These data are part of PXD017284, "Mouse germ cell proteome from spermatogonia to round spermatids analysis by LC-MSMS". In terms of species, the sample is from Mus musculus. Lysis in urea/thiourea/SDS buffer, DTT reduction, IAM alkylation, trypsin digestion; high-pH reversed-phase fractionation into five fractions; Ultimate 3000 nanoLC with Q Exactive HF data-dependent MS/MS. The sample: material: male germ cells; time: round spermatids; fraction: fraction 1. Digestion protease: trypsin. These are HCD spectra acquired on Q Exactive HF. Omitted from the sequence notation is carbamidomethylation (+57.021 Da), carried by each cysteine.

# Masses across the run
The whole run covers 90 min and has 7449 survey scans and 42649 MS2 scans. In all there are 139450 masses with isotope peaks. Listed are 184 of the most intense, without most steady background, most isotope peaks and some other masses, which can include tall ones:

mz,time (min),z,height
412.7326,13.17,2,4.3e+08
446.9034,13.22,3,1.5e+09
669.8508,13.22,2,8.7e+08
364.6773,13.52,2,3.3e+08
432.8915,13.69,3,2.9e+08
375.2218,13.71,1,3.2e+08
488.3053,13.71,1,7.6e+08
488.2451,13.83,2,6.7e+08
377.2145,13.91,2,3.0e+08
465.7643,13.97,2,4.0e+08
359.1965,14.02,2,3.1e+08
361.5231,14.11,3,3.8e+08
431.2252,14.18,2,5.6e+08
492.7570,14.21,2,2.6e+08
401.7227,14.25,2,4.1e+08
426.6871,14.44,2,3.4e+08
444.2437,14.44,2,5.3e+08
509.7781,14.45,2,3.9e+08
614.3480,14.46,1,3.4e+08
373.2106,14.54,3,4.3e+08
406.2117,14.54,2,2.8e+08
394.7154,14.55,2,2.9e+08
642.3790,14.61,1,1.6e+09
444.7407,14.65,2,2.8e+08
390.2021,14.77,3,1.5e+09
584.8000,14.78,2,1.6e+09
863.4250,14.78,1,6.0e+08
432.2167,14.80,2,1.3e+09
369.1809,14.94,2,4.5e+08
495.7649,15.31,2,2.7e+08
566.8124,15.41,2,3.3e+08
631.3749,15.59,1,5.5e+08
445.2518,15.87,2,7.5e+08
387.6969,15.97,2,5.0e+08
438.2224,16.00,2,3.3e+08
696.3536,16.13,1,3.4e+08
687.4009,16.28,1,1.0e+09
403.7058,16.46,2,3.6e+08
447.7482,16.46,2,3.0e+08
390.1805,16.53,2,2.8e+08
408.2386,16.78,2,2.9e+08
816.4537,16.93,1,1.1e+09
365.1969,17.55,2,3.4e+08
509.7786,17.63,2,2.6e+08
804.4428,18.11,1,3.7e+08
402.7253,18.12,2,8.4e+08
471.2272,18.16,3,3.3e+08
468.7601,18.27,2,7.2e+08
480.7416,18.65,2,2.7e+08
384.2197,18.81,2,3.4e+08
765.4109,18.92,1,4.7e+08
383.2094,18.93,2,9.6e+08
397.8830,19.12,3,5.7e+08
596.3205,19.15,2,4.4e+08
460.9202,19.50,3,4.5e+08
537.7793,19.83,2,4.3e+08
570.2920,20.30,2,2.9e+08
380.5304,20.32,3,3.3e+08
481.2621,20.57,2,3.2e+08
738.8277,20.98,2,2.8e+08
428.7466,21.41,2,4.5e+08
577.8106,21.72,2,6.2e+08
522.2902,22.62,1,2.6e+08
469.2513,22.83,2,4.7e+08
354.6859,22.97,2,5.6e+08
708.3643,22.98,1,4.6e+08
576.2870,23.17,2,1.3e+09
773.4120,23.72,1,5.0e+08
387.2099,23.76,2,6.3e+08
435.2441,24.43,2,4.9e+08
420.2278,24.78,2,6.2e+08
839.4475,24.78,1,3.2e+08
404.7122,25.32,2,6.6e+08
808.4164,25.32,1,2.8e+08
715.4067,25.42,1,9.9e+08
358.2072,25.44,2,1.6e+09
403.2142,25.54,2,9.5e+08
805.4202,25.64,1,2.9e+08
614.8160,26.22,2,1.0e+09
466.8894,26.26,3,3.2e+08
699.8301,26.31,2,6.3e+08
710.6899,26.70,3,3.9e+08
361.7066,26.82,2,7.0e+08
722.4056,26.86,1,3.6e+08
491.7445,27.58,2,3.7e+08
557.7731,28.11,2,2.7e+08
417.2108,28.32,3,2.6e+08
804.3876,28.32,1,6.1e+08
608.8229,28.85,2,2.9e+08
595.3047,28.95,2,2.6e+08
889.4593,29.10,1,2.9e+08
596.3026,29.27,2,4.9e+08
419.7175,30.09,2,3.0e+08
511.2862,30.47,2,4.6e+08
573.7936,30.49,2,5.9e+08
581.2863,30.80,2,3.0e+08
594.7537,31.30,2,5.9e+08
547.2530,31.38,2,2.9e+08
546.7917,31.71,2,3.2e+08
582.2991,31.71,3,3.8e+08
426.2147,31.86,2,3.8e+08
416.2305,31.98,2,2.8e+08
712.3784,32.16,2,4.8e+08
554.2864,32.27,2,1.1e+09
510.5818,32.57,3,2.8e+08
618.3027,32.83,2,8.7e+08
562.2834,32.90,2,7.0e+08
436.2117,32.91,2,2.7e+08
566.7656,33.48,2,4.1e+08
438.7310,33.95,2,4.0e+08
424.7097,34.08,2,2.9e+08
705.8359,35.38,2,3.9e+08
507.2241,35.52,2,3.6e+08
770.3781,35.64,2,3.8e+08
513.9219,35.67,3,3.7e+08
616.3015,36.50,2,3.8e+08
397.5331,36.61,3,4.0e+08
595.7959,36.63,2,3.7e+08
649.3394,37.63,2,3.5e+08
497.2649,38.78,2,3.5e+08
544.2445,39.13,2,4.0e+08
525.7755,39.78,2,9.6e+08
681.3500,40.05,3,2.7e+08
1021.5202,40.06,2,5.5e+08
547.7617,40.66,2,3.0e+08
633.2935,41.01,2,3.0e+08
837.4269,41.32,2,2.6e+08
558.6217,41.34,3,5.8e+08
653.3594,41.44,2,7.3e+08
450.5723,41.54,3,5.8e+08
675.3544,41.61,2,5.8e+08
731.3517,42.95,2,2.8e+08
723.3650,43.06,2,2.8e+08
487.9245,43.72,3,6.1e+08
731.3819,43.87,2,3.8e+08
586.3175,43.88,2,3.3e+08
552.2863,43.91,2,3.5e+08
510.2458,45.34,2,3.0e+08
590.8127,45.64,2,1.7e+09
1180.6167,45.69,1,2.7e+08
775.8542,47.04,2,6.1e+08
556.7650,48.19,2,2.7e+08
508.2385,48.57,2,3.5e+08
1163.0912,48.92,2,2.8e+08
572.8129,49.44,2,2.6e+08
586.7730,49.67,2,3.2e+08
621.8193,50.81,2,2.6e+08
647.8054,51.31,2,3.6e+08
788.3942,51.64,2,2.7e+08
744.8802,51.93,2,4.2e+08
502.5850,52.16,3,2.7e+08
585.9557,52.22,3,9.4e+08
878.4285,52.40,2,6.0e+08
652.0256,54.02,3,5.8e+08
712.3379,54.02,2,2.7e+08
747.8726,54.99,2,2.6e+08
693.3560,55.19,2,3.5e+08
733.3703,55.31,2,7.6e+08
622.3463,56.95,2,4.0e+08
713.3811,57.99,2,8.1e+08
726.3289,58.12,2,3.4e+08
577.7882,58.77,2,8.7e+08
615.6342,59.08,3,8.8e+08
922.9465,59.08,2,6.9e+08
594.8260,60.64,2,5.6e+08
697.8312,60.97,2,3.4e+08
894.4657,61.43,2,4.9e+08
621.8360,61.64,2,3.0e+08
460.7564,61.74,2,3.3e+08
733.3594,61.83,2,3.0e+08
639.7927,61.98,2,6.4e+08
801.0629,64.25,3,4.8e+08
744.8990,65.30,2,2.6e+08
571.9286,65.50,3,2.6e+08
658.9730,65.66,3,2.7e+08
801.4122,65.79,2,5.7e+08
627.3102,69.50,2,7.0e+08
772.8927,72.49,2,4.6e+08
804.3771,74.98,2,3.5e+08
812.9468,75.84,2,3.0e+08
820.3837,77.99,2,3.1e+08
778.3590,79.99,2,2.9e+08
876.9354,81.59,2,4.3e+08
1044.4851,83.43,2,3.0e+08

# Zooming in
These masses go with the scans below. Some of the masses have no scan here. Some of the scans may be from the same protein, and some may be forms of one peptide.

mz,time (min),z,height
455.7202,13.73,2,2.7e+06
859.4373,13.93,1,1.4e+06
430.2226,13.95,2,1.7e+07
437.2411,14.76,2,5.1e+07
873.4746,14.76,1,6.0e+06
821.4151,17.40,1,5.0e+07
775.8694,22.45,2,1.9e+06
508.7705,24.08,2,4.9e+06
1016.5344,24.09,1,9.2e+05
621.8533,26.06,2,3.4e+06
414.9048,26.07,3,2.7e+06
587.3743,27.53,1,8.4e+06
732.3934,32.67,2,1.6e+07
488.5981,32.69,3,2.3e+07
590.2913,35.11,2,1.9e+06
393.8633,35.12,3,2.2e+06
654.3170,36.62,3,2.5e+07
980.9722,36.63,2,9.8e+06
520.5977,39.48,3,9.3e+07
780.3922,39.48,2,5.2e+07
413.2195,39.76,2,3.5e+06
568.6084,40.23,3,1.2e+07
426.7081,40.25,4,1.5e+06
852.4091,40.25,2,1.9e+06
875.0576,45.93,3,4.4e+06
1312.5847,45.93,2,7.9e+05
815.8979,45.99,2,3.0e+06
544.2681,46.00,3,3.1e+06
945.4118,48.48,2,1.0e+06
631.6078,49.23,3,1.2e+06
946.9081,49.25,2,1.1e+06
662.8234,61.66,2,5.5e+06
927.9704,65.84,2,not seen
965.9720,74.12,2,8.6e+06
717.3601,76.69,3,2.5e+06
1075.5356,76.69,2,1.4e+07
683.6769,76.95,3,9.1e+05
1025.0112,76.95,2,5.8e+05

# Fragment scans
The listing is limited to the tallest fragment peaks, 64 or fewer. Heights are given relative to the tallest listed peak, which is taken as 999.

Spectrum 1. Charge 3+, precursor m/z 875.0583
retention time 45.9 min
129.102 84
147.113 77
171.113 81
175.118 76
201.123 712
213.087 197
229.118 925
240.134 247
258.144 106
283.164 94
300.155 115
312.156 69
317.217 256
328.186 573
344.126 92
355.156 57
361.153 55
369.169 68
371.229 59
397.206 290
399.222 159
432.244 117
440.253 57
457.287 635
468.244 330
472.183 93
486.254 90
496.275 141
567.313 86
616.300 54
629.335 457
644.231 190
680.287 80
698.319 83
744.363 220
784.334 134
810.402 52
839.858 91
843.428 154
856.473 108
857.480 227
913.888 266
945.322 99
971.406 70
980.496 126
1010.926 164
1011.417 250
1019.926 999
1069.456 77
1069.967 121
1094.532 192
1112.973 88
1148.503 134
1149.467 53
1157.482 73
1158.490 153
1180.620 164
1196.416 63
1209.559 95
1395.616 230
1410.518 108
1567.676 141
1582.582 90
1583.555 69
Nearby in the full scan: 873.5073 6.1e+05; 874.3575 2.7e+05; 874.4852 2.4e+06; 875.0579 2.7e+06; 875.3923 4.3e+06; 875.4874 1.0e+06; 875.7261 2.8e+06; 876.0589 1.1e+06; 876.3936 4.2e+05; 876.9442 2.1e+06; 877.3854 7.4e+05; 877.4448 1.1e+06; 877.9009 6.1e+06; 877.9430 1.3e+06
Proposed sequence: DLVASVPDMQGDGEDNHVDGDKGPR - confident, 99%
Protein: Dr1-associated corepressor (Drap1, Q9D6N5)
Fragment assignments:
y1 175.118
y4 457.287
y6 629.335
y7 744.363
y8 843.428
y9 980.496
y10 1094.532
y11 1209.559
y13 1395.616
y13++ 698.319
y15 1567.676
y15++ 784.334
y17++ 913.888
y18++ 971.406
y19++ 1019.926
y20++ 1069.456
y21++ 1112.973
y22++ 1148.503
b2 229.118
b3 328.186
b4 399.222
b5 486.254
y16-NH3++ 839.858
y19-H2O++ 1010.926
y19-NH3++ 1011.417
b5-H2O 468.244
b6-H2O 567.313
a2 201.123
a4 371.229
int. VA 171.113
int. PD 213.087
int. VAS-H2O 240.134
int. VAS 258.144
int. VPD 312.156
int. PDM 344.126
int. PDMQ 472.183
int. PDMQGD 644.231
y20++ isotope 1069.967

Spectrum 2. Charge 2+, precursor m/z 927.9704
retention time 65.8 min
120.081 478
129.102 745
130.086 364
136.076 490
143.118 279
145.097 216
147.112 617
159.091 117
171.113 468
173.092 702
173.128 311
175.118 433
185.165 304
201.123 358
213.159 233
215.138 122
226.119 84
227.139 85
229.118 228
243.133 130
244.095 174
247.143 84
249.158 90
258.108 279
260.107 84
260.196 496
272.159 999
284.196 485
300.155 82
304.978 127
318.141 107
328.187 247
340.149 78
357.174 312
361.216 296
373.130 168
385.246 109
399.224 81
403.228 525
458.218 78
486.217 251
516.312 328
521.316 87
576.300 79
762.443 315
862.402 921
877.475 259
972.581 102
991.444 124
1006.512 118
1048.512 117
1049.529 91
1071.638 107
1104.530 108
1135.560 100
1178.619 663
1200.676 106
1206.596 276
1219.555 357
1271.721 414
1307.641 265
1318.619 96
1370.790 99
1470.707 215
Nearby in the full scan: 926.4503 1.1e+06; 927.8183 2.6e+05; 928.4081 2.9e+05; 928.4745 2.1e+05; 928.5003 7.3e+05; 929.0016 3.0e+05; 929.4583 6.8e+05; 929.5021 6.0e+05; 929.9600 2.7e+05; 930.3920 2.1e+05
Proposed sequence: TAVIYTAEEN[+0.9840]FVIGQAK - confident, 99%
Protein: Transketolase-like protein 2 (Tktl2, Q9D4D4)
Fragment assignments:
y1 147.112
y4 403.228
y5 516.312
y7 762.443
y8 877.475
y9 1006.512
y10 1135.560
y11 1206.596
y12 1307.641
y13 1470.707
b2 173.092
b3 272.159
b4 385.246
y1-H2O 129.102
y1-NH3 130.086
y2-NH3 201.123
a2 145.097
int. AVI 284.196
imm(F) 120.081
imm(Y) 136.076

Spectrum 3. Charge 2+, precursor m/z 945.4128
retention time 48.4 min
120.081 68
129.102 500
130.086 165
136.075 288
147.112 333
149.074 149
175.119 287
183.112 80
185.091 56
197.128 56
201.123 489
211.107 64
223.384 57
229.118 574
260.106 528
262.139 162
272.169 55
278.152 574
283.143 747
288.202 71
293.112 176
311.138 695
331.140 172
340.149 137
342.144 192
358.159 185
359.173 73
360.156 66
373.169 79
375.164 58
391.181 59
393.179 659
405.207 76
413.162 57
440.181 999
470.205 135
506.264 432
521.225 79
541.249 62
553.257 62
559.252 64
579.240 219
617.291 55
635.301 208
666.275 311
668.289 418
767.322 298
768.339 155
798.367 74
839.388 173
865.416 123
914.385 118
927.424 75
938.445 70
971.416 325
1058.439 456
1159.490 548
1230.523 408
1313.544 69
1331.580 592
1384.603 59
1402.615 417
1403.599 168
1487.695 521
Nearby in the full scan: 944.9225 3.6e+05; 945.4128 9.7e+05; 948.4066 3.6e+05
Proposed sequence: EVMQATATSGFTSGMEDK - confident, 99%
Protein: WW domain-containing adapter protein with coiled-coil (Wac, Q924H7)
Fragment assignments:
y1 147.112
y2 262.139
y3 391.181
y5 579.240
y6 666.275
y7 767.322
y8 914.385
y9 971.416
y10 1058.439
y11 1159.490
y12 1230.523
y13 1331.580
y14 1402.615
b2 229.118
b3 360.156
b5 559.252
y1-H2O 129.102
y1-NH3 130.086
y3-H2O 373.169
y13-H2O 1313.544
y14-H2O 1384.603
b2-H2O 211.107
b3-H2O 342.144
b4-H2O 470.205
b5-H2O 541.249
a2 201.123
int. MQ 260.106
int. MQA 331.140
int. VMQ 359.173
int. TSGF 393.179
imm(F) 120.081

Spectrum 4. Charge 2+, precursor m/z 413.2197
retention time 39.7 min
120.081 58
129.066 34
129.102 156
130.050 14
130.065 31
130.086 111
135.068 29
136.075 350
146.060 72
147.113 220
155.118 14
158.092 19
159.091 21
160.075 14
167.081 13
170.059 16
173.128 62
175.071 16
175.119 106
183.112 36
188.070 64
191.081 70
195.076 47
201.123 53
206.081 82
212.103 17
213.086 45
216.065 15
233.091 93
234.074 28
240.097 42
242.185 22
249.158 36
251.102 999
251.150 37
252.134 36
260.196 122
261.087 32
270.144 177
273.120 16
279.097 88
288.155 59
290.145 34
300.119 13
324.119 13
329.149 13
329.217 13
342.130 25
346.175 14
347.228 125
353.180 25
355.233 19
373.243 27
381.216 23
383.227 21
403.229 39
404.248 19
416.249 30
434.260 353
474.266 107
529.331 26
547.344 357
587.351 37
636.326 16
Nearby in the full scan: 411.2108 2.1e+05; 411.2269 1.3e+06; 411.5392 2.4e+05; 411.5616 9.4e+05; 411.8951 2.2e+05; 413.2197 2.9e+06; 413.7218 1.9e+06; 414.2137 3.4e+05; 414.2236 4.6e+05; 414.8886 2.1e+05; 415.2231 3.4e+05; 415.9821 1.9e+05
Proposed sequence: DYISSLK - confident, 99%
Protein: Ras-specific guanine nucleotide-releasing factor RalGPS2 (Ralgps2, Q9ERD6)
Fragment assignments:
y1 147.113
y2 260.196
y3 347.228
y4 434.260
y5 547.344
b2 279.097
y1-H2O 129.102
y1-NH3 130.086
y2-H2O 242.185
y3-H2O 329.217
y4-H2O 416.249
y5-H2O 529.331
b2-H2O 261.087
a2 251.102
int. IS-CO 173.128
int. SS 175.071
int. IS-H2O 183.112
int. IS 201.123
int. ISS-H2O 270.144
int. ISS 288.155
imm(Y) 136.075

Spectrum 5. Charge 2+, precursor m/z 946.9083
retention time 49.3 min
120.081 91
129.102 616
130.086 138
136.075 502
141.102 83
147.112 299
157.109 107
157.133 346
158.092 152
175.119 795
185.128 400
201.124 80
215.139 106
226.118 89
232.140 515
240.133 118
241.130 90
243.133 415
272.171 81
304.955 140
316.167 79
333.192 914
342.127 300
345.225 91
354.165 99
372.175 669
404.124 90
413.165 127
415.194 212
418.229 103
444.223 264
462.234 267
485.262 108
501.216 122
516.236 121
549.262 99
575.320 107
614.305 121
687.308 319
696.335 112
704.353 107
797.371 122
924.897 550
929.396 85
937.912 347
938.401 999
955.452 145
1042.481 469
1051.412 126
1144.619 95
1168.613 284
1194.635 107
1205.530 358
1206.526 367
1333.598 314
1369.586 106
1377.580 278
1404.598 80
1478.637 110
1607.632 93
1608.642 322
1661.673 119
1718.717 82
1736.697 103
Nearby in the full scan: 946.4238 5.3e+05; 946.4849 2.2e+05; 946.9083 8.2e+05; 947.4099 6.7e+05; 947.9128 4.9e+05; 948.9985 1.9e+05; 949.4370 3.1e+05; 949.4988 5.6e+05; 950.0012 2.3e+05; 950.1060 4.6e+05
Proposed sequence: REETPMTMTEYYEGR - confident, 99%
Protein: Dynein regulatory complex subunit 7 (Drc7, Q6V3W6)
Fragment assignments:
y1 175.119
y2 232.140
y5 687.308
y11 1377.580
y12 1478.637
y14 1736.697
b3 415.194
b4 516.236
b10 1206.526
b11 1369.586
b13 1661.673
b14 1718.717
y1-H2O 157.109
y1-NH3 158.092
precursor-H2O++ 937.912
precursor-NH3++ 938.401
imm(Y) 136.075

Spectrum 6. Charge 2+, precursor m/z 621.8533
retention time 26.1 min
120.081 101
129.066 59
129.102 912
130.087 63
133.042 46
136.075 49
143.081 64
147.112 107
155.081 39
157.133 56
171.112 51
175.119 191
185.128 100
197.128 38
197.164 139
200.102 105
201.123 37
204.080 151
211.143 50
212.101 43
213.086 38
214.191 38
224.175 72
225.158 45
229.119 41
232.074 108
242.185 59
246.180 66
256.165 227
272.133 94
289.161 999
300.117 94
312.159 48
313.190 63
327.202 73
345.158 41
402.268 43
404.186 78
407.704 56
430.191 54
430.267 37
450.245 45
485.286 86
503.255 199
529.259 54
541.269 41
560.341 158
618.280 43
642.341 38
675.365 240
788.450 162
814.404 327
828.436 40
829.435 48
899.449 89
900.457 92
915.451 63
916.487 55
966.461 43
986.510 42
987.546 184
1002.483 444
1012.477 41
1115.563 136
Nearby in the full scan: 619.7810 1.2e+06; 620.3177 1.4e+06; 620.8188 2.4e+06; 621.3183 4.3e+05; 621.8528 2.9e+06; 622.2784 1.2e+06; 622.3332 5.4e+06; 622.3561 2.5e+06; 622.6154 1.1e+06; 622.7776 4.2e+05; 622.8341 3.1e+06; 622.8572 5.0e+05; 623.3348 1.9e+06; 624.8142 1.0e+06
Proposed sequence: AAIAQLN[+0.9840]GKEVK - confident, 99%
Protein: RNA-binding protein 14 (Rbm14, Q8C2Q3)
Fragment assignments:
y1 147.112
y2 246.180
y5 560.341
y6 675.365
y7 788.450
y9 987.546
b2 143.081
b3 256.165
b4 327.202
y1-H2O 129.102
y1-NH3 130.087
y8-NH3++ 450.245

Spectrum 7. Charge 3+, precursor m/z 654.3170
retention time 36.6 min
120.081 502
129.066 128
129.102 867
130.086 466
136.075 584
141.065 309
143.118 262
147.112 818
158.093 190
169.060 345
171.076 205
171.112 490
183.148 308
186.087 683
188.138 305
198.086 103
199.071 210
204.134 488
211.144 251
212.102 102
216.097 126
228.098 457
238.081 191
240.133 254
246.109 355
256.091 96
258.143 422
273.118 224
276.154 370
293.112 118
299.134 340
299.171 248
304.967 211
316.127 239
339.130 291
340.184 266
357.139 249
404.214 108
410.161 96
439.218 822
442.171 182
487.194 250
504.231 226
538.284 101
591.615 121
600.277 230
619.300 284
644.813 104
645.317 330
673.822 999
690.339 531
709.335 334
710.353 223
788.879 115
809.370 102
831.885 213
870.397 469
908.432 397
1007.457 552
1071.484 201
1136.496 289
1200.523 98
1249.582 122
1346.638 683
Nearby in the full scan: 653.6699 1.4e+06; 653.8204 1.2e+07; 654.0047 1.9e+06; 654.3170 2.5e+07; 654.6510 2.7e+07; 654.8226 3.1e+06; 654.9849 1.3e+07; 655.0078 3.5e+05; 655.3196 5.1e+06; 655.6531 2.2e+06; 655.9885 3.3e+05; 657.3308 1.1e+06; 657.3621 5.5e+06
Proposed sequence: LGQSGTAPLEHCTAVYEK - confident, 99%
Protein: Transketolase-like protein 2 (Tktl2, Q9D4D4)
Fragment assignments:
y1 147.112
y2 276.154
y3 439.218
y4 538.284
y7 870.397
y8 1007.457
y8++ 504.231
y9 1136.496
y10 1249.582
y11 1346.638
y11++ 673.822
y12++ 709.335
y15++ 831.885
b2 171.112
b3 299.171
y1-H2O 129.102
y1-NH3 130.086
y2-H2O 258.143
a2 143.118
int. GQ-CO 158.093
int. PL-CO 183.148
int. GQ 186.087
int. QS-H2O 198.086
int. PL 211.144
int. QS 216.097
int. SGT-H2O 228.098
int. SGT 246.109
int. GQS 273.118
int. YE 293.112
int. PLE 340.184
imm(Y) 136.075

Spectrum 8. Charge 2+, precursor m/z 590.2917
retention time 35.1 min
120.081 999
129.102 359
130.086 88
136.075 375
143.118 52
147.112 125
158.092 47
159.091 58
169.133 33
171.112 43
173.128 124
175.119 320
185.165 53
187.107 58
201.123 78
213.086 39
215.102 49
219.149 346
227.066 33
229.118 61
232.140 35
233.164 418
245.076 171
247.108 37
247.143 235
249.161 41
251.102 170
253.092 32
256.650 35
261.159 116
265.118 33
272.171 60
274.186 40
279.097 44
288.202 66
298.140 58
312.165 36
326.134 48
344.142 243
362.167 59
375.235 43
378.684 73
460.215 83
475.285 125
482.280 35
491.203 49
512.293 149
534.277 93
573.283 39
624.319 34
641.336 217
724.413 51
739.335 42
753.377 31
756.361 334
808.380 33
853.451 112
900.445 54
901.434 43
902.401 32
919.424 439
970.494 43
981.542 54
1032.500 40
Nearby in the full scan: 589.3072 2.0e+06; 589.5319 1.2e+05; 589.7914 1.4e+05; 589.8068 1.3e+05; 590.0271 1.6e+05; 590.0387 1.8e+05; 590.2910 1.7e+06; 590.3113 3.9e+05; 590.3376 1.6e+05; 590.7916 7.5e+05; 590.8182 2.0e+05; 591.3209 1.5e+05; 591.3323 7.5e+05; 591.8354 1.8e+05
Proposed sequence: FLYN[+0.9840]EHTVR - confident, 99%
Protein: Isoleucine--tRNA ligase, cytoplasmic (Iars1, Q8BU30)
Fragment assignments:
y1 175.119
y2 274.186
y3 375.235
y4 512.293
y4++ 256.650
y5 641.336
y6 756.361
y6++ 378.684
y7 919.424
y7++ 460.215
y8 1032.500
b2 261.159
y1-NH3 158.092
y5-H2O++ 312.165
y6-NH3 739.335
y7-NH3 902.401
a2 233.164
int. TV-CO 173.128
int. TV 201.123
int. N[+0.9840]E-H2O 227.066
int. N[+0.9840]E 245.076
int. YN[+0.9840]-CO 251.102
int. YN[+0.9840] 279.097
imm(F) 120.081
imm(Y) 136.075

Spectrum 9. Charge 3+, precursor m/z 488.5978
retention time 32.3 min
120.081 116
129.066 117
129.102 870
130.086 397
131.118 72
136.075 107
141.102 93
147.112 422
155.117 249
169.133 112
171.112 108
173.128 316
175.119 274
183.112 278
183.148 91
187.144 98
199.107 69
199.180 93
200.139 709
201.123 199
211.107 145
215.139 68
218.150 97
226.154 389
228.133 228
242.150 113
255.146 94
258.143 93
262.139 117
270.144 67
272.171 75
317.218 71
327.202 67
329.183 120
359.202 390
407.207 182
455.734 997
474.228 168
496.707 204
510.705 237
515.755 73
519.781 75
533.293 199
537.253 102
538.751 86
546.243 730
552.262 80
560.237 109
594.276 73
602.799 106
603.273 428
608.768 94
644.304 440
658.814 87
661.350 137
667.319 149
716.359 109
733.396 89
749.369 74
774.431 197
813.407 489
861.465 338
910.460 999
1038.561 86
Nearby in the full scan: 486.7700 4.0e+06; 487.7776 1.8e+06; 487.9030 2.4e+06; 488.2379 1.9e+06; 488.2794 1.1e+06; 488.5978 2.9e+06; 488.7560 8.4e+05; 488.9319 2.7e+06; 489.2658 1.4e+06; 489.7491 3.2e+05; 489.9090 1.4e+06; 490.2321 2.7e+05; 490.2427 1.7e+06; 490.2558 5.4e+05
Proposed sequence: NLTPKPPIEDSPR - confident, 99%
Protein: Transketolase-like protein 2 (Tktl2, Q9D4D4)
Fragment assignments:
y1 175.119
y2 272.171
y3 359.202
y4 474.228
y5 603.273
y6 716.359
y7 813.407
y7++ 407.207
y8 910.460
y8++ 455.734
y9 1038.561
y9++ 519.781
b2 228.133
b3 329.183
y2-NH3 255.146
b2-NH3 211.107
a2 200.139
int. TPK 327.202
int. PPIED 552.262

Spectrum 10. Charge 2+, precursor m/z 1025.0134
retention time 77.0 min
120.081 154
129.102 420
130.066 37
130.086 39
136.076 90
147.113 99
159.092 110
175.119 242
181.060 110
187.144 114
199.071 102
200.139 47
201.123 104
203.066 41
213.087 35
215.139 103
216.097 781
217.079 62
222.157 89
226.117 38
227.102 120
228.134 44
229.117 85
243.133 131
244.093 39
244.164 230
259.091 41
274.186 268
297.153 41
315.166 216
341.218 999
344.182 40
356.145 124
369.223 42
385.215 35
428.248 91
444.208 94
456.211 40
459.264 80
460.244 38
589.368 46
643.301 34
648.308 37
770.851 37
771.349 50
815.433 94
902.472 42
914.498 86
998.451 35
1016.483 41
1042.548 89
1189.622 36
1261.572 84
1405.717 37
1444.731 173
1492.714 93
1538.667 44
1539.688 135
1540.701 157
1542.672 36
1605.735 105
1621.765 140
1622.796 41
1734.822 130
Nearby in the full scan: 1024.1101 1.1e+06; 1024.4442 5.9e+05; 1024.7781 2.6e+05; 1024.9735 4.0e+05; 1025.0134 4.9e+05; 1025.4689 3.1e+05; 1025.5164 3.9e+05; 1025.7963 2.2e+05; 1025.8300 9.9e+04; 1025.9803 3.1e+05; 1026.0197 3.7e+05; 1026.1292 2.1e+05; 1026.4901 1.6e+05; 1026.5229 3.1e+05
Proposed sequence: DAKLESDTFQVLQDVANR - confident, 98%
Protein: a variant or close relative of Transketolase-like protein 2 (Tktl2, Q9D4D4)
Fragment assignments:
y1 175.119
y4 459.264
y7 815.433
y8 914.498
y9 1042.548
y10 1189.622
y12 1405.717
y13 1492.714
y14 1621.765
y15 1734.822
b3 315.166
b4 428.248
b3-H2O 297.153
precursor-NH3++ 1016.483
imm(F) 120.081

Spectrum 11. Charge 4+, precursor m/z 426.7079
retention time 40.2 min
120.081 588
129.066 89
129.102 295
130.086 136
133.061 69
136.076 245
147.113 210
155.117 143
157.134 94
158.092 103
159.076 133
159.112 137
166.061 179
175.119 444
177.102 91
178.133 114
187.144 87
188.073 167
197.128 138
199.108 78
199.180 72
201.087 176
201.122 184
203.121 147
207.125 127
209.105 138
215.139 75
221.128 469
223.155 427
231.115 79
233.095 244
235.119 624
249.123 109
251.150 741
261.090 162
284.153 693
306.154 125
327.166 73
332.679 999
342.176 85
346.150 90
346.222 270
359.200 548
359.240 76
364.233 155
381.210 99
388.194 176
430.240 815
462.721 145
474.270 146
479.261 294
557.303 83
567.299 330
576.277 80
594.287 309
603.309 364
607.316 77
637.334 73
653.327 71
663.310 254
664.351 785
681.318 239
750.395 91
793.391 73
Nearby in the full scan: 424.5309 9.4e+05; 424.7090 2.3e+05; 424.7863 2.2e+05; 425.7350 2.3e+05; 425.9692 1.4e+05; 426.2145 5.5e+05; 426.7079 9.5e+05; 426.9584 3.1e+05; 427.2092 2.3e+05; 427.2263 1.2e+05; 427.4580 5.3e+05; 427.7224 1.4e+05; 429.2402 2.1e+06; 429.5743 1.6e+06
Proposed sequence: HLLDDSVMEPHAPSR - confident, 99%
Protein: Ras-specific guanine nucleotide-releasing factor RalGPS2 (Ralgps2, Q9ERD6)
Fragment assignments:
y1 175.119
y3 359.200
y4 430.240
y5 567.299
y5++ 284.153
y6 664.351
y6++ 332.679
y7 793.391
y8++ 462.721
b2 251.150
b3 364.233
b4 479.261
b5 594.287
b6 681.318
y1-NH3 158.092
y3-NH3 342.176
y7-H2O++ 388.194
b3-H2O 346.222
b5-H2O 576.277
b6-H2O 663.310
a2 223.155
a6 653.327
int. VM-CO 203.121
int. PH-CO 207.125
int. HA 209.105
int. VM 231.115
int. ME-CO 233.095
int. PH 235.119
int. ME 261.090
int. PHA 306.154

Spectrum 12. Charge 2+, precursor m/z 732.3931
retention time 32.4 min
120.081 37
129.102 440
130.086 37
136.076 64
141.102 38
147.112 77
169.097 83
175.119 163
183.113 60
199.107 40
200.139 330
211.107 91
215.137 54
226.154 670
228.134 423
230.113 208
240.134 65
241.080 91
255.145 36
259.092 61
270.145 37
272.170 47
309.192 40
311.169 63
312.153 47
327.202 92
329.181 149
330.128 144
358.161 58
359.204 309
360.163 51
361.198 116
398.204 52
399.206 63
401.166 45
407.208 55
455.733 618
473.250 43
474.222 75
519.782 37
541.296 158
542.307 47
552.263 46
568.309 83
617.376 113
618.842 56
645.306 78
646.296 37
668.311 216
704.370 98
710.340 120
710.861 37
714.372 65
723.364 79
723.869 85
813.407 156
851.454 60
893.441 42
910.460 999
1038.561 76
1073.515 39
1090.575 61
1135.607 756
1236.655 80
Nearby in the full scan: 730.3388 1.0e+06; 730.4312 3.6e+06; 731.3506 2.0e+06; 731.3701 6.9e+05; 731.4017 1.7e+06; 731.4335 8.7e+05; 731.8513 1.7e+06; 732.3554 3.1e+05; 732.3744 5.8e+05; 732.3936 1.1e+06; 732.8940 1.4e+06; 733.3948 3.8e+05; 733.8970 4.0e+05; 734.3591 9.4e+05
Same neutral mass as scan 9, at another charge and at about the same time. The peaks in common include that scan's y2, y3, y7, y7++, y8, y8++, y9 and y9++.
Proposed sequence: NLTPKPPIEDSPR - confident, 99%
Protein: Transketolase-like protein 2 (Tktl2, Q9D4D4)
Fragment assignments:
y1 175.119
y2 272.170
y3 359.204
y7 813.407
y7++ 407.208
y8 910.460
y8++ 455.733
y9 1038.561
y9++ 519.782
y10 1135.607
y10++ 568.309
y11 1236.655
b2 228.134
b3 329.181
y2-NH3 255.145
y7-H2O++ 398.204
y8-NH3 893.441
b2-NH3 211.107
b3-H2O 311.169
b3-NH3 312.153
a2 200.139
int. TP 199.107
int. LT 215.137
int. PK 226.154
int. TPK-H2O 309.192
int. TPK 327.202
int. IED 358.161
int. PPIED 552.263

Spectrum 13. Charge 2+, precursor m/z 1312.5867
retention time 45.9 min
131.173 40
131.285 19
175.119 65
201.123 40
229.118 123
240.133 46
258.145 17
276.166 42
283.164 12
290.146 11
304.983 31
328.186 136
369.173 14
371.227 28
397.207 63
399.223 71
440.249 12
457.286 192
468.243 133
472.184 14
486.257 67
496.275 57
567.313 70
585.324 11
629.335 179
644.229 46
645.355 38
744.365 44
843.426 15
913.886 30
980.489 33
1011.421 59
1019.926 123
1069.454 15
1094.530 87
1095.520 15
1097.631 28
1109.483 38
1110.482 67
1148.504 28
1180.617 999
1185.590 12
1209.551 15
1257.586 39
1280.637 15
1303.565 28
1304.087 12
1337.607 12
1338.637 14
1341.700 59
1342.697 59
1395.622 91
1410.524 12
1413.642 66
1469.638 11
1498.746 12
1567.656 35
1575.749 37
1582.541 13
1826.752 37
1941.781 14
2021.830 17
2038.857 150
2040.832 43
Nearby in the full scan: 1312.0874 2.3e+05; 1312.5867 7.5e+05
Proposed sequence: DLVASVPDMQGDGEDNHVDGDKGPR at M+1 - confident, 99%
Protein: Dr1-associated corepressor (Drap1, Q9D6N5)
Fragment assignments:
y1 175.119
y4 457.286
y6 629.335
y7 744.365
y8 843.426
y9 980.489
y10 1094.530
y11 1209.551
y13 1395.622
y15 1567.656
y17 1826.752
y17++ 913.886
y18 1941.781
y19 2038.857
y19++ 1019.926
y20++ 1069.454
y22++ 1148.504
b2 229.118
b3 328.186
b4 399.223
b5 486.257
b6 585.324
y19-NH3 2021.830
y19-NH3++ 1011.421
b5-H2O 468.243
b6-H2O 567.313
b11-H2O 1095.520
a2 201.123
a4 371.227
precursor-NH3++ 1303.565
int. VAS-H2O 240.133
int. VAS 258.145
int. PDMQ 472.184
int. PDMQGD 644.229

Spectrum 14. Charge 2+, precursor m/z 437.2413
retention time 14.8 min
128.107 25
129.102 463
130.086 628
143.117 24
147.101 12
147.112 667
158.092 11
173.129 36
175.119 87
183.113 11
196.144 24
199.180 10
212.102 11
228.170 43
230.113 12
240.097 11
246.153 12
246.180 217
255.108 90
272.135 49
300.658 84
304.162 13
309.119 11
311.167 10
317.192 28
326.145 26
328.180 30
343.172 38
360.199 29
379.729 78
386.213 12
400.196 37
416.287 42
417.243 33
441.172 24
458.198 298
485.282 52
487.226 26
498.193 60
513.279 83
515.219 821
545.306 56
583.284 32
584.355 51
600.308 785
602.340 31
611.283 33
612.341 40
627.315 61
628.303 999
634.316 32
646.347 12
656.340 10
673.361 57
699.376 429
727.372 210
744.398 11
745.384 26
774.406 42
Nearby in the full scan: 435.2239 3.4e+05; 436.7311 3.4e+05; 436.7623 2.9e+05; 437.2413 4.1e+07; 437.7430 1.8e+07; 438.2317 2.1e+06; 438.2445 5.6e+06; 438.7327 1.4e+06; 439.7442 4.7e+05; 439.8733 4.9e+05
Proposed sequence: DRADGIVK - confident, 99%
Protein: Transketolase-like protein 2 (Tktl2, Q9D4D4)
Fragment assignments:
y1 147.112
y2 246.180
y4 416.287
y7++ 379.729
b2 272.135
b3 343.172
b4 458.198
b5 515.219
b6 628.303
b7 727.372
y1-H2O 129.102
y1-NH3 130.086
y2-H2O 228.170
b2-NH3 255.108
b3-NH3 326.145
b4-NH3 441.172
b5-NH3 498.193
b6-NH3 611.283
a5 487.226
a6 600.308
a7 699.376
int. RADG 400.196

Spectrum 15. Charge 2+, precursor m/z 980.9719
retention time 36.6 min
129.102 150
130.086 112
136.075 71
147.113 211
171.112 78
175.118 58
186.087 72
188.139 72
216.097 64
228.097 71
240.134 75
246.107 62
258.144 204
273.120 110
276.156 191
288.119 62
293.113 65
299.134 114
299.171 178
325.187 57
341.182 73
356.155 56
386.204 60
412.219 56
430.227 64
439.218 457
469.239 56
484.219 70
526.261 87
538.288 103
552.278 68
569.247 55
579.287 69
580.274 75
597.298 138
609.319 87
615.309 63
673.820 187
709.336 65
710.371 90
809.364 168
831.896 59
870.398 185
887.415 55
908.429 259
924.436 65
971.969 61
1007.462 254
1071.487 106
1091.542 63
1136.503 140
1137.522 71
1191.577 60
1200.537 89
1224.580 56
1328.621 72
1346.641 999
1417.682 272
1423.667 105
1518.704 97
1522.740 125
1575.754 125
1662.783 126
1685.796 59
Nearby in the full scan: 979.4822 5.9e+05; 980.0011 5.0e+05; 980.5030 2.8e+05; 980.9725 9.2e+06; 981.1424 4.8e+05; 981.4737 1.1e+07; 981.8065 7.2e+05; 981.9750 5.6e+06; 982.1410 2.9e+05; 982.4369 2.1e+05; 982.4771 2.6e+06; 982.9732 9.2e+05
Same neutral mass as scan 7, at another charge and at about the same time. The peaks in common include scan 7's y4, y7, y8, y9, y11, y11++, y12++ and y15++.
Proposed sequence: LGQSGTAPLEHCTAVYEK - confident, 99%
Protein: Transketolase-like protein 2 (Tktl2, Q9D4D4)
Fragment assignments:
y1 147.113
y2 276.156
y3 439.218
y4 538.288
y5 609.319
y6 710.371
y7 870.398
y8 1007.462
y9 1136.503
y11 1346.641
y11++ 673.820
y12 1417.682
y12++ 709.336
y13 1518.704
y14 1575.754
y15 1662.783
y15++ 831.896
y17++ 924.436
b2 171.112
b3 299.171
b4 386.204
b7 615.309
b11 1091.542
b14 1423.667
b15 1522.740
b16 1685.796
y1-H2O 129.102
y1-NH3 130.086
y2-H2O 258.144
y11-H2O 1328.621
y16-NH3++ 887.415
b6-H2O 526.261
b7-H2O 597.298
precursor-H2O++ 971.969
int. GQ 186.087
int. QS 216.097
int. SGT-H2O 228.097
int. SGT 246.107
int. GQS 273.120
int. YE 293.113
imm(Y) 136.075

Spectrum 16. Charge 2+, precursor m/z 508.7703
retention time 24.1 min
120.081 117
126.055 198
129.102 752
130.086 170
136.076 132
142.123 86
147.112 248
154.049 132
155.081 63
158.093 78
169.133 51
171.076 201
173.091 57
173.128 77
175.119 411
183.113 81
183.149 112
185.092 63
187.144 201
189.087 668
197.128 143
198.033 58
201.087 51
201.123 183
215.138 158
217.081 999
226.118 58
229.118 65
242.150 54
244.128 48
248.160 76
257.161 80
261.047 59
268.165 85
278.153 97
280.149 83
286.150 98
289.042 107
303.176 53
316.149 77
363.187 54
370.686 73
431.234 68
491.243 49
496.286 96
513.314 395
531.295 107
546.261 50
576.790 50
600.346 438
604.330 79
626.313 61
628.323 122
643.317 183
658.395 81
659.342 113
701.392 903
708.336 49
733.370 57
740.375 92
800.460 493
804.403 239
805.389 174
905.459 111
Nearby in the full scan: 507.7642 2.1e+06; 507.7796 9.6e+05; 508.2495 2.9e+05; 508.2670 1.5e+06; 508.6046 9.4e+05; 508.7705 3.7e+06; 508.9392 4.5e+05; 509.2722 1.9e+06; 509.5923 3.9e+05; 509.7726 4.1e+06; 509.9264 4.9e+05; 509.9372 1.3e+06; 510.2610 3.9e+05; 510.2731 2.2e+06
Proposed sequence: SEVTSPIQR - confident, 99%
Protein: Pleckstrin homology domain containing, family A member 5 (Plekha5, E9Q6H8)
Fragment assignments:
y1 175.119
y2 303.176
y4 513.314
y4++ 257.161
y5 600.346
y6 701.392
y7 800.460
b2 217.081
b3 316.149
y1-NH3 158.093
y2-NH3 286.150
y4-NH3 496.286
a2 189.087
int. VT-CO 173.128
int. VT-H2O 183.113
int. SP 185.092
int. VT 201.123
int. EV 229.118
int. IQ 242.150

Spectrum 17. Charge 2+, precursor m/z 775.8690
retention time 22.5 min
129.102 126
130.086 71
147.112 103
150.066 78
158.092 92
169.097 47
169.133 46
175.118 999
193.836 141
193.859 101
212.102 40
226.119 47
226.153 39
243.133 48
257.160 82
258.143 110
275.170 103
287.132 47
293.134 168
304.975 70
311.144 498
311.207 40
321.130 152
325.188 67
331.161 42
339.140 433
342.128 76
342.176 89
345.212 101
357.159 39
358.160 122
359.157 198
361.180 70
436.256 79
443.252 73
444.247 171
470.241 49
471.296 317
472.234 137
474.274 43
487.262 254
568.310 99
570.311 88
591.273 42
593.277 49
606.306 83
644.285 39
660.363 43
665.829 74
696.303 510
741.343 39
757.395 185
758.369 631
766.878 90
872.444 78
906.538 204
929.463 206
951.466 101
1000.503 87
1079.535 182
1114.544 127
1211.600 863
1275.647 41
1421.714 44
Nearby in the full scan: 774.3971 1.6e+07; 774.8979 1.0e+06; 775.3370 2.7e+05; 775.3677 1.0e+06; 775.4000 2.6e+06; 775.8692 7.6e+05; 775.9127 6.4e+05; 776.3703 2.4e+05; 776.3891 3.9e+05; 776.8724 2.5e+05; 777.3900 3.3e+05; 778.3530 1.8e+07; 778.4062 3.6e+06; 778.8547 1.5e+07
Proposed sequence: GGSHPNAGPLATEADR at M+1 - confident, 99%
Protein: Pleckstrin homology domain containing, family A member 5 (Plekha5, E9Q6H8)
Fragment assignments:
y1 175.118
y3 361.180
y5 591.273
y8 872.444
y9 929.463
y10 1000.503
y11 1114.544
y12 1211.600
y12++ 606.306
b4 339.140
y1-NH3 158.092
y7-NH3 758.369
y13-H2O++ 665.829
b4-H2O 321.130
a4 311.144
int. PN 212.102
int. AGP 226.119

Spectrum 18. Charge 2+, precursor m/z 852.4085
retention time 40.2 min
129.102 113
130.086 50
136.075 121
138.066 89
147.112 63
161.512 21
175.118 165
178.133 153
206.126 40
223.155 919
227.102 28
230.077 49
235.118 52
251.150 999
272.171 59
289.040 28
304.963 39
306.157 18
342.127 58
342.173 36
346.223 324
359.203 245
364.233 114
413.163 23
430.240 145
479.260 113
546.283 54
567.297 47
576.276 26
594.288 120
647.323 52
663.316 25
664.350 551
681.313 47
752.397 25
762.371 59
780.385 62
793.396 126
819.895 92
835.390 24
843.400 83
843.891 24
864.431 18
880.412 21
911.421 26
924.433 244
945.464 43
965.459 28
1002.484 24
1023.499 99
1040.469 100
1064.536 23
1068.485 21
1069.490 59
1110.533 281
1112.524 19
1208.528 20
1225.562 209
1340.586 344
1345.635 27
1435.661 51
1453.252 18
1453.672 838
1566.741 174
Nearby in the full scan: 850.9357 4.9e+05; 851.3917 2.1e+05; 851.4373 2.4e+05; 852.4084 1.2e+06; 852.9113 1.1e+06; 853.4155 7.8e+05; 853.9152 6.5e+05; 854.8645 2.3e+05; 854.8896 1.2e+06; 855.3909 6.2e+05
The same neutral mass as scan 11, in a different charge state and at about the same time. Recurring here: that scan's b5, b6, y1, y3, y4, y5, y6 and y7.
Proposed sequence: HLLDDSVMEPHAPSR - confident, 99%
Protein: Ras-specific guanine nucleotide-releasing factor RalGPS2 (Ralgps2, Q9ERD6)
Fragment assignments:
y1 175.118
y3 359.203
y4 430.240
y5 567.297
y6 664.350
y7 793.396
y8 924.433
y9 1023.499
y10 1110.533
y11 1225.562
y12 1340.586
y13 1453.672
y14 1566.741
b2 251.150
b3 364.233
b4 479.260
b5 594.288
b6 681.313
b7 780.385
b8 911.421
b9 1040.469
y3-NH3 342.173
y6-NH3 647.323
y11-NH3 1208.528
y13-H2O 1435.661
b3-H2O 346.223
b5-H2O 576.276
b7-H2O 762.371
a2 223.155
a7 752.397
precursor-H2O++ 843.400
precursor-NH3++ 843.891
int. EP 227.102
int. PH 235.118
int. PHA 306.157

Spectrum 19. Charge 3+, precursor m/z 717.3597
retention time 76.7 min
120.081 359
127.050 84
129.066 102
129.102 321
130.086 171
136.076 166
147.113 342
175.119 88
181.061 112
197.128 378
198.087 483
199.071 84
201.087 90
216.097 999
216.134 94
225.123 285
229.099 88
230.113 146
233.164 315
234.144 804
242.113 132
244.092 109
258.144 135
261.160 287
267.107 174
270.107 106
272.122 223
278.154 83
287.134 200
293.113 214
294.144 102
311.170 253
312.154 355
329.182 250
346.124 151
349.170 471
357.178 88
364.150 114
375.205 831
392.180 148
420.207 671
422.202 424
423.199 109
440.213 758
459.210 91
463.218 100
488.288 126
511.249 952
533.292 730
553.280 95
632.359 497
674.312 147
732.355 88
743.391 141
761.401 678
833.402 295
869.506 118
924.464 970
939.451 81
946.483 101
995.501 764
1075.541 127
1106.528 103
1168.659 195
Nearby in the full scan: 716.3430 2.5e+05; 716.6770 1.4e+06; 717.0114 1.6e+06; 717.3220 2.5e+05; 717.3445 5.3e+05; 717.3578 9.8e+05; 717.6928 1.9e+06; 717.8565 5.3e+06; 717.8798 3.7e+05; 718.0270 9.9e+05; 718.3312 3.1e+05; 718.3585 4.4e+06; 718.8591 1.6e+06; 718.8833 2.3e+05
Proposed sequence: LFLNETQTQEITEDIPMK - confident, 99%
Protein: Isoleucine--tRNA ligase, cytoplasmic (Iars1, Q8BU30)
Fragment assignments:
y1 147.113
y2 278.154
y3 375.205
y6 732.355
y7 833.402
y8 946.483
b2 261.160
b4 488.288
b9 1075.541
y1-H2O 129.102
y1-NH3 130.086
a2 233.164
imm(F) 120.081

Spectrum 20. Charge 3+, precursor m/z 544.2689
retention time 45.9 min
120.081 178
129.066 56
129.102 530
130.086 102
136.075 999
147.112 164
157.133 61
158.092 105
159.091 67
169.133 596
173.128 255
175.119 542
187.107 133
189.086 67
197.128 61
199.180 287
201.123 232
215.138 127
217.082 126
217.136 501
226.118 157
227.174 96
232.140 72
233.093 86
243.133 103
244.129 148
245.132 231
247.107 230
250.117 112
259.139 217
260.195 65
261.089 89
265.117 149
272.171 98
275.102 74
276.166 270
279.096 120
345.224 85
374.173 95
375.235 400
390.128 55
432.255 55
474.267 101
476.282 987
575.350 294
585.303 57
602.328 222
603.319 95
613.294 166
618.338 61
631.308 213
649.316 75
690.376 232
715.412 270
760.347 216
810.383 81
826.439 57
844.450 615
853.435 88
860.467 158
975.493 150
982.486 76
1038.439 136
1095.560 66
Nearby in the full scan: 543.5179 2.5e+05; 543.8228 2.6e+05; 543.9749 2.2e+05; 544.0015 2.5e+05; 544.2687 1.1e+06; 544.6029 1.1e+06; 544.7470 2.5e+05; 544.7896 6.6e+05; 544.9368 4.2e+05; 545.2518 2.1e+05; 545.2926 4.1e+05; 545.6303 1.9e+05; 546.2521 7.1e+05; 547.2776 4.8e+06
Proposed sequence: EYDKLEYDVTVTR - confident, 99%
Protein: Pleckstrin homology domain containing, family A member 5 (Plekha5, E9Q6H8)
Fragment assignments:
y1 175.119
y2 276.166
y3 375.235
y4 476.282
y5 575.350
y6 690.376
y7 853.435
y8 982.486
y9 1095.560
b5 649.316
y1-NH3 158.092
y2-NH3 259.139
b2-H2O 275.102
b3-H2O 390.128
b5-H2O 631.308
b6-H2O 760.347
b8-H2O 1038.439
a2 265.117
int. VT-CO 173.128
int. VT 201.123
int. LE-CO 215.138
int. LE 243.133
int. DK 244.129
int. YD 279.096
imm(Y) 136.075
Likely interfering peptide: LMELQEAVR, 2+, precursor 544.79. Ions: b2 245.132, y3 345.224, b3 374.173, y4 474.267, y5 602.328, y6 715.412, y7 844.450, y8 975.493

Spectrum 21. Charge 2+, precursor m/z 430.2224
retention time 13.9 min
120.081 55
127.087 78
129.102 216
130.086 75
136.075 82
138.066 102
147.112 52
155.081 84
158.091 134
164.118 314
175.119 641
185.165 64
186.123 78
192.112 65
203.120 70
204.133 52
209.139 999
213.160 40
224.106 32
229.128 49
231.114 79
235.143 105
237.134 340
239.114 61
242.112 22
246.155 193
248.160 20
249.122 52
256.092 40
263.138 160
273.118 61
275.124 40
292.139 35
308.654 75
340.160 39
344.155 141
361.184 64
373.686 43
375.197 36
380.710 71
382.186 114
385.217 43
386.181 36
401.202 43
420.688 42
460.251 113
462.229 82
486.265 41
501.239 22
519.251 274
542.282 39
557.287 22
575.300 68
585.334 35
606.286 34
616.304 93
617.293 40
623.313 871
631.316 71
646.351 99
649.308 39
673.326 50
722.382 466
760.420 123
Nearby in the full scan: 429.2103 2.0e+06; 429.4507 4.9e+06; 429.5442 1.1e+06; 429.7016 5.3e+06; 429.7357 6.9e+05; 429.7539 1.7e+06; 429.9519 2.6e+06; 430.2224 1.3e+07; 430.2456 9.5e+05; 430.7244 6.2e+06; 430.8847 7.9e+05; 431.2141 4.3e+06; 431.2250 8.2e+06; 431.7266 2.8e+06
Proposed sequence: HVYVADR - confident, 99%
Protein: Pleckstrin homology domain containing, family A member 5 (Plekha5, E9Q6H8)
Fragment assignments:
y1 175.119
y3 361.184
y4 460.251
y5 623.313
y6 722.382
b2 237.134
y1-NH3 158.091
y2-NH3 273.118
y3-NH3 344.155
y5-NH3 606.286
b3-H2O 382.186
a2 209.139
int. VY-CO 235.143
int. VY 263.138
imm(Y) 136.075
Likely interfering peptide: GPHHLDNSSPGPGSEAR, 4+, precursor 429.45. Ions: b2 155.081, y2 246.155, b3 292.139, y3 375.197, y4 462.229, y5 519.251, b5 542.282, y6 616.304, y7 673.326

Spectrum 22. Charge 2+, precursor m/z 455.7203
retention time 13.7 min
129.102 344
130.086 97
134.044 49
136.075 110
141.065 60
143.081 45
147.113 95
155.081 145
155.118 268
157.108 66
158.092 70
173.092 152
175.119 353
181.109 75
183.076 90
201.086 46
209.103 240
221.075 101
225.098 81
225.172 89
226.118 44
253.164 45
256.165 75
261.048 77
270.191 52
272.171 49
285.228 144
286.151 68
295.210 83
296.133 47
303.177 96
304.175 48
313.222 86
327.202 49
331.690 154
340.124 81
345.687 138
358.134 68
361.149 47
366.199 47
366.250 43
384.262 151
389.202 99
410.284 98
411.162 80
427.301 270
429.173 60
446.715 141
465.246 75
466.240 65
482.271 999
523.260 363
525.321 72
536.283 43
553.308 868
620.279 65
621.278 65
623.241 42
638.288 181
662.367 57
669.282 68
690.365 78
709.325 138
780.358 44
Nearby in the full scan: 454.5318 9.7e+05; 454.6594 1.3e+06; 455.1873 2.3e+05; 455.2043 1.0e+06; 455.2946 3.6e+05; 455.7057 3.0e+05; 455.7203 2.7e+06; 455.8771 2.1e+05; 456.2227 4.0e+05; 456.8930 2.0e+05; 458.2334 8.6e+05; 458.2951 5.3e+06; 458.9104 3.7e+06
Proposed sequence: RLPDAHSD - confident, 98%
Protein: RNA-binding protein 14 (Rbm14, Q8C2Q3)
Fragment assignments:
y1 134.044
y2 221.075
y3 358.134
y4 429.173
b2 270.191
b4 482.271
b5 553.308
b6 690.365
b6++ 345.687
b7++ 389.202
y3-H2O 340.124
y4-H2O 411.162
y6-H2O 623.241
b2-NH3 253.164
b4-NH3 465.246
b5-NH3 536.283
a6 662.367
precursor-H2O++ 446.715
int. AHS 296.133

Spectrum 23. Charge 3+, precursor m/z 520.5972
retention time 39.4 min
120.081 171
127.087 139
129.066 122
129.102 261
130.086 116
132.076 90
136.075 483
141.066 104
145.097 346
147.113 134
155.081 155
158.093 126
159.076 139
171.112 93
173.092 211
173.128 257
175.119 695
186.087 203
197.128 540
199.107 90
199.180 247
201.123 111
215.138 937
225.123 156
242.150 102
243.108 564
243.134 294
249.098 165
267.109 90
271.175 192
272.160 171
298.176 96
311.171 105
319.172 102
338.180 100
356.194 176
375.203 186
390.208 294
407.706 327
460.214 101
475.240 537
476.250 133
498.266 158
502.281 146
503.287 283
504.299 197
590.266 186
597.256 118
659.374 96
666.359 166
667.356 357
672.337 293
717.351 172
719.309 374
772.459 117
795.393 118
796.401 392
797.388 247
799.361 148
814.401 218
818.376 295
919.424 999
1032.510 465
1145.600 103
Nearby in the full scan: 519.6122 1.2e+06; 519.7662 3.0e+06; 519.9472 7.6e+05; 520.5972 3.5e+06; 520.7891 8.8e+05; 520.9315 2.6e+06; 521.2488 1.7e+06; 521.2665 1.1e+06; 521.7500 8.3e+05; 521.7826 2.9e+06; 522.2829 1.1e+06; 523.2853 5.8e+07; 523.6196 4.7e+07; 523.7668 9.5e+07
Proposed sequence: ATGGQIITVEDHYR - confident, 99%
Protein: Transketolase-like protein 2 (Tktl2, Q9D4D4)
Fragment assignments:
y1 175.119
y2 338.180
y3 475.240
y4 590.266
y5 719.309
y6 818.376
y7 919.424
y7++ 460.214
y8 1032.510
y9 1145.600
b2 173.092
y1-NH3 158.093
b2-H2O 155.081
a2 145.097
int. GGQ 243.108
int. GGQI 356.194
imm(Y) 136.075

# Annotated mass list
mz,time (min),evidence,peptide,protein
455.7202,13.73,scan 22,RLPDAHSD,Rbm14
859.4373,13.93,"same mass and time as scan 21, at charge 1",HVYVADR,Plekha5
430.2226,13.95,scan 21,HVYVADR,Plekha5
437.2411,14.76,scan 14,DRADGIVK,Tktl2
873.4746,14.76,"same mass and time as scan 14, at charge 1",DRADGIVK,Tktl2
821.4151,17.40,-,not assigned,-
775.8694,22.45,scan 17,GGSHPNAGPLATEADR at M+1,Plekha5
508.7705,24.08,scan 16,SEVTSPIQR,Plekha5
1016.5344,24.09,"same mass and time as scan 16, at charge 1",SEVTSPIQR,Plekha5
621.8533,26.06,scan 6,AAIAQLN[+0.9840]GKEVK,Rbm14
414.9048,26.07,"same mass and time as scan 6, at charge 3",AAIAQLN[+0.9840]GKEVK,Rbm14
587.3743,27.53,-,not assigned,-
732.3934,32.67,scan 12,NLTPKPPIEDSPR,Tktl2
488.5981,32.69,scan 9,NLTPKPPIEDSPR,Tktl2
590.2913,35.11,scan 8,FLYN[+0.9840]EHTVR,Iars1
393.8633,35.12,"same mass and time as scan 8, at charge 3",FLYN[+0.9840]EHTVR,Iars1
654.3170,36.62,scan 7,LGQSGTAPLEHCTAVYEK,Tktl2
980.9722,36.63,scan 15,LGQSGTAPLEHCTAVYEK,Tktl2
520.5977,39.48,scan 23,ATGGQIITVEDHYR,Tktl2
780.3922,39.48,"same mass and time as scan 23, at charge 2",ATGGQIITVEDHYR,Tktl2
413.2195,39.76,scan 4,DYISSLK,Ralgps2
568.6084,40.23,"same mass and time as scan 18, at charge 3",HLLDDSVMEPHAPSR,Ralgps2
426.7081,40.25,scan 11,HLLDDSVMEPHAPSR,Ralgps2
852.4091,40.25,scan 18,HLLDDSVMEPHAPSR,Ralgps2
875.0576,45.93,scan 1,DLVASVPDMQGDGEDNHVDGDKGPR,Drap1
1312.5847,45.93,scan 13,DLVASVPDMQGDGEDNHVDGDKGPR at M+1,Drap1
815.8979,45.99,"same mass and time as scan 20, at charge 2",EYDKLEYDVTVTR,Plekha5
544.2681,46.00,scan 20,EYDKLEYDVTVTR,Plekha5
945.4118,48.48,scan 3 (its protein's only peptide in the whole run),EVMQATATSGFTSGMEDK,Wac (rests on one peptide)
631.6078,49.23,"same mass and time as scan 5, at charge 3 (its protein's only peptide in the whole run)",REETPMTMTEYYEGR,Drc7 (rests on one peptide)
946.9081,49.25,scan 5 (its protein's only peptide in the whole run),REETPMTMTEYYEGR,Drc7 (rests on one peptide)
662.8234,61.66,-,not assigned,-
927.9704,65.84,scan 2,TAVIYTAEEN[+0.9840]FVIGQAK,Tktl2
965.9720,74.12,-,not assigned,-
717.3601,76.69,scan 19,LFLNETQTQEITEDIPMK,Iars1
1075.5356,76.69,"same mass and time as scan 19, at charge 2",LFLNETQTQEITEDIPMK,Iars1
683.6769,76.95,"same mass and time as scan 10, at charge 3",DAKLESDTFQVLQDVANR,a variant or close relative of Tktl2
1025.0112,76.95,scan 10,DAKLESDTFQVLQDVANR,a variant or close relative of Tktl2

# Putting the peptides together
- Scans 2, 7, 9, 10, 12, 14, 15 and 23: 6 peptides of Transketolase-like protein 2 (Tktl2, Q9D4D4) or of its close relatives.
- Scans 4, 11 and 18: 2 peptides of Ras-specific guanine nucleotide-releasing factor RalGPS2 (Ralgps2, Q9ERD6). These scans cover residues 188-194 and 376-390 of its 590 residues.
- Scans 6 and 22: 2 peptides of RNA-binding protein 14 (Rbm14, Q8C2Q3). These scans cover residues 127-138 and 637-644 of its 669 residues.
- Scans 8 and 19: 2 peptides of Isoleucine--tRNA ligase, cytoplasmic (Iars1, Q8BU30). These scans cover residues 678-686 and 1227-1244 of its 1262 residues.
- Scans 16, 17, 20 and 21: 4 peptides of Pleckstrin homology domain containing, family A member 5 (Plekha5, E9Q6H8). These scans cover residues 395-410, 570-578, 594-600 and 824-836 of its 1269 residues.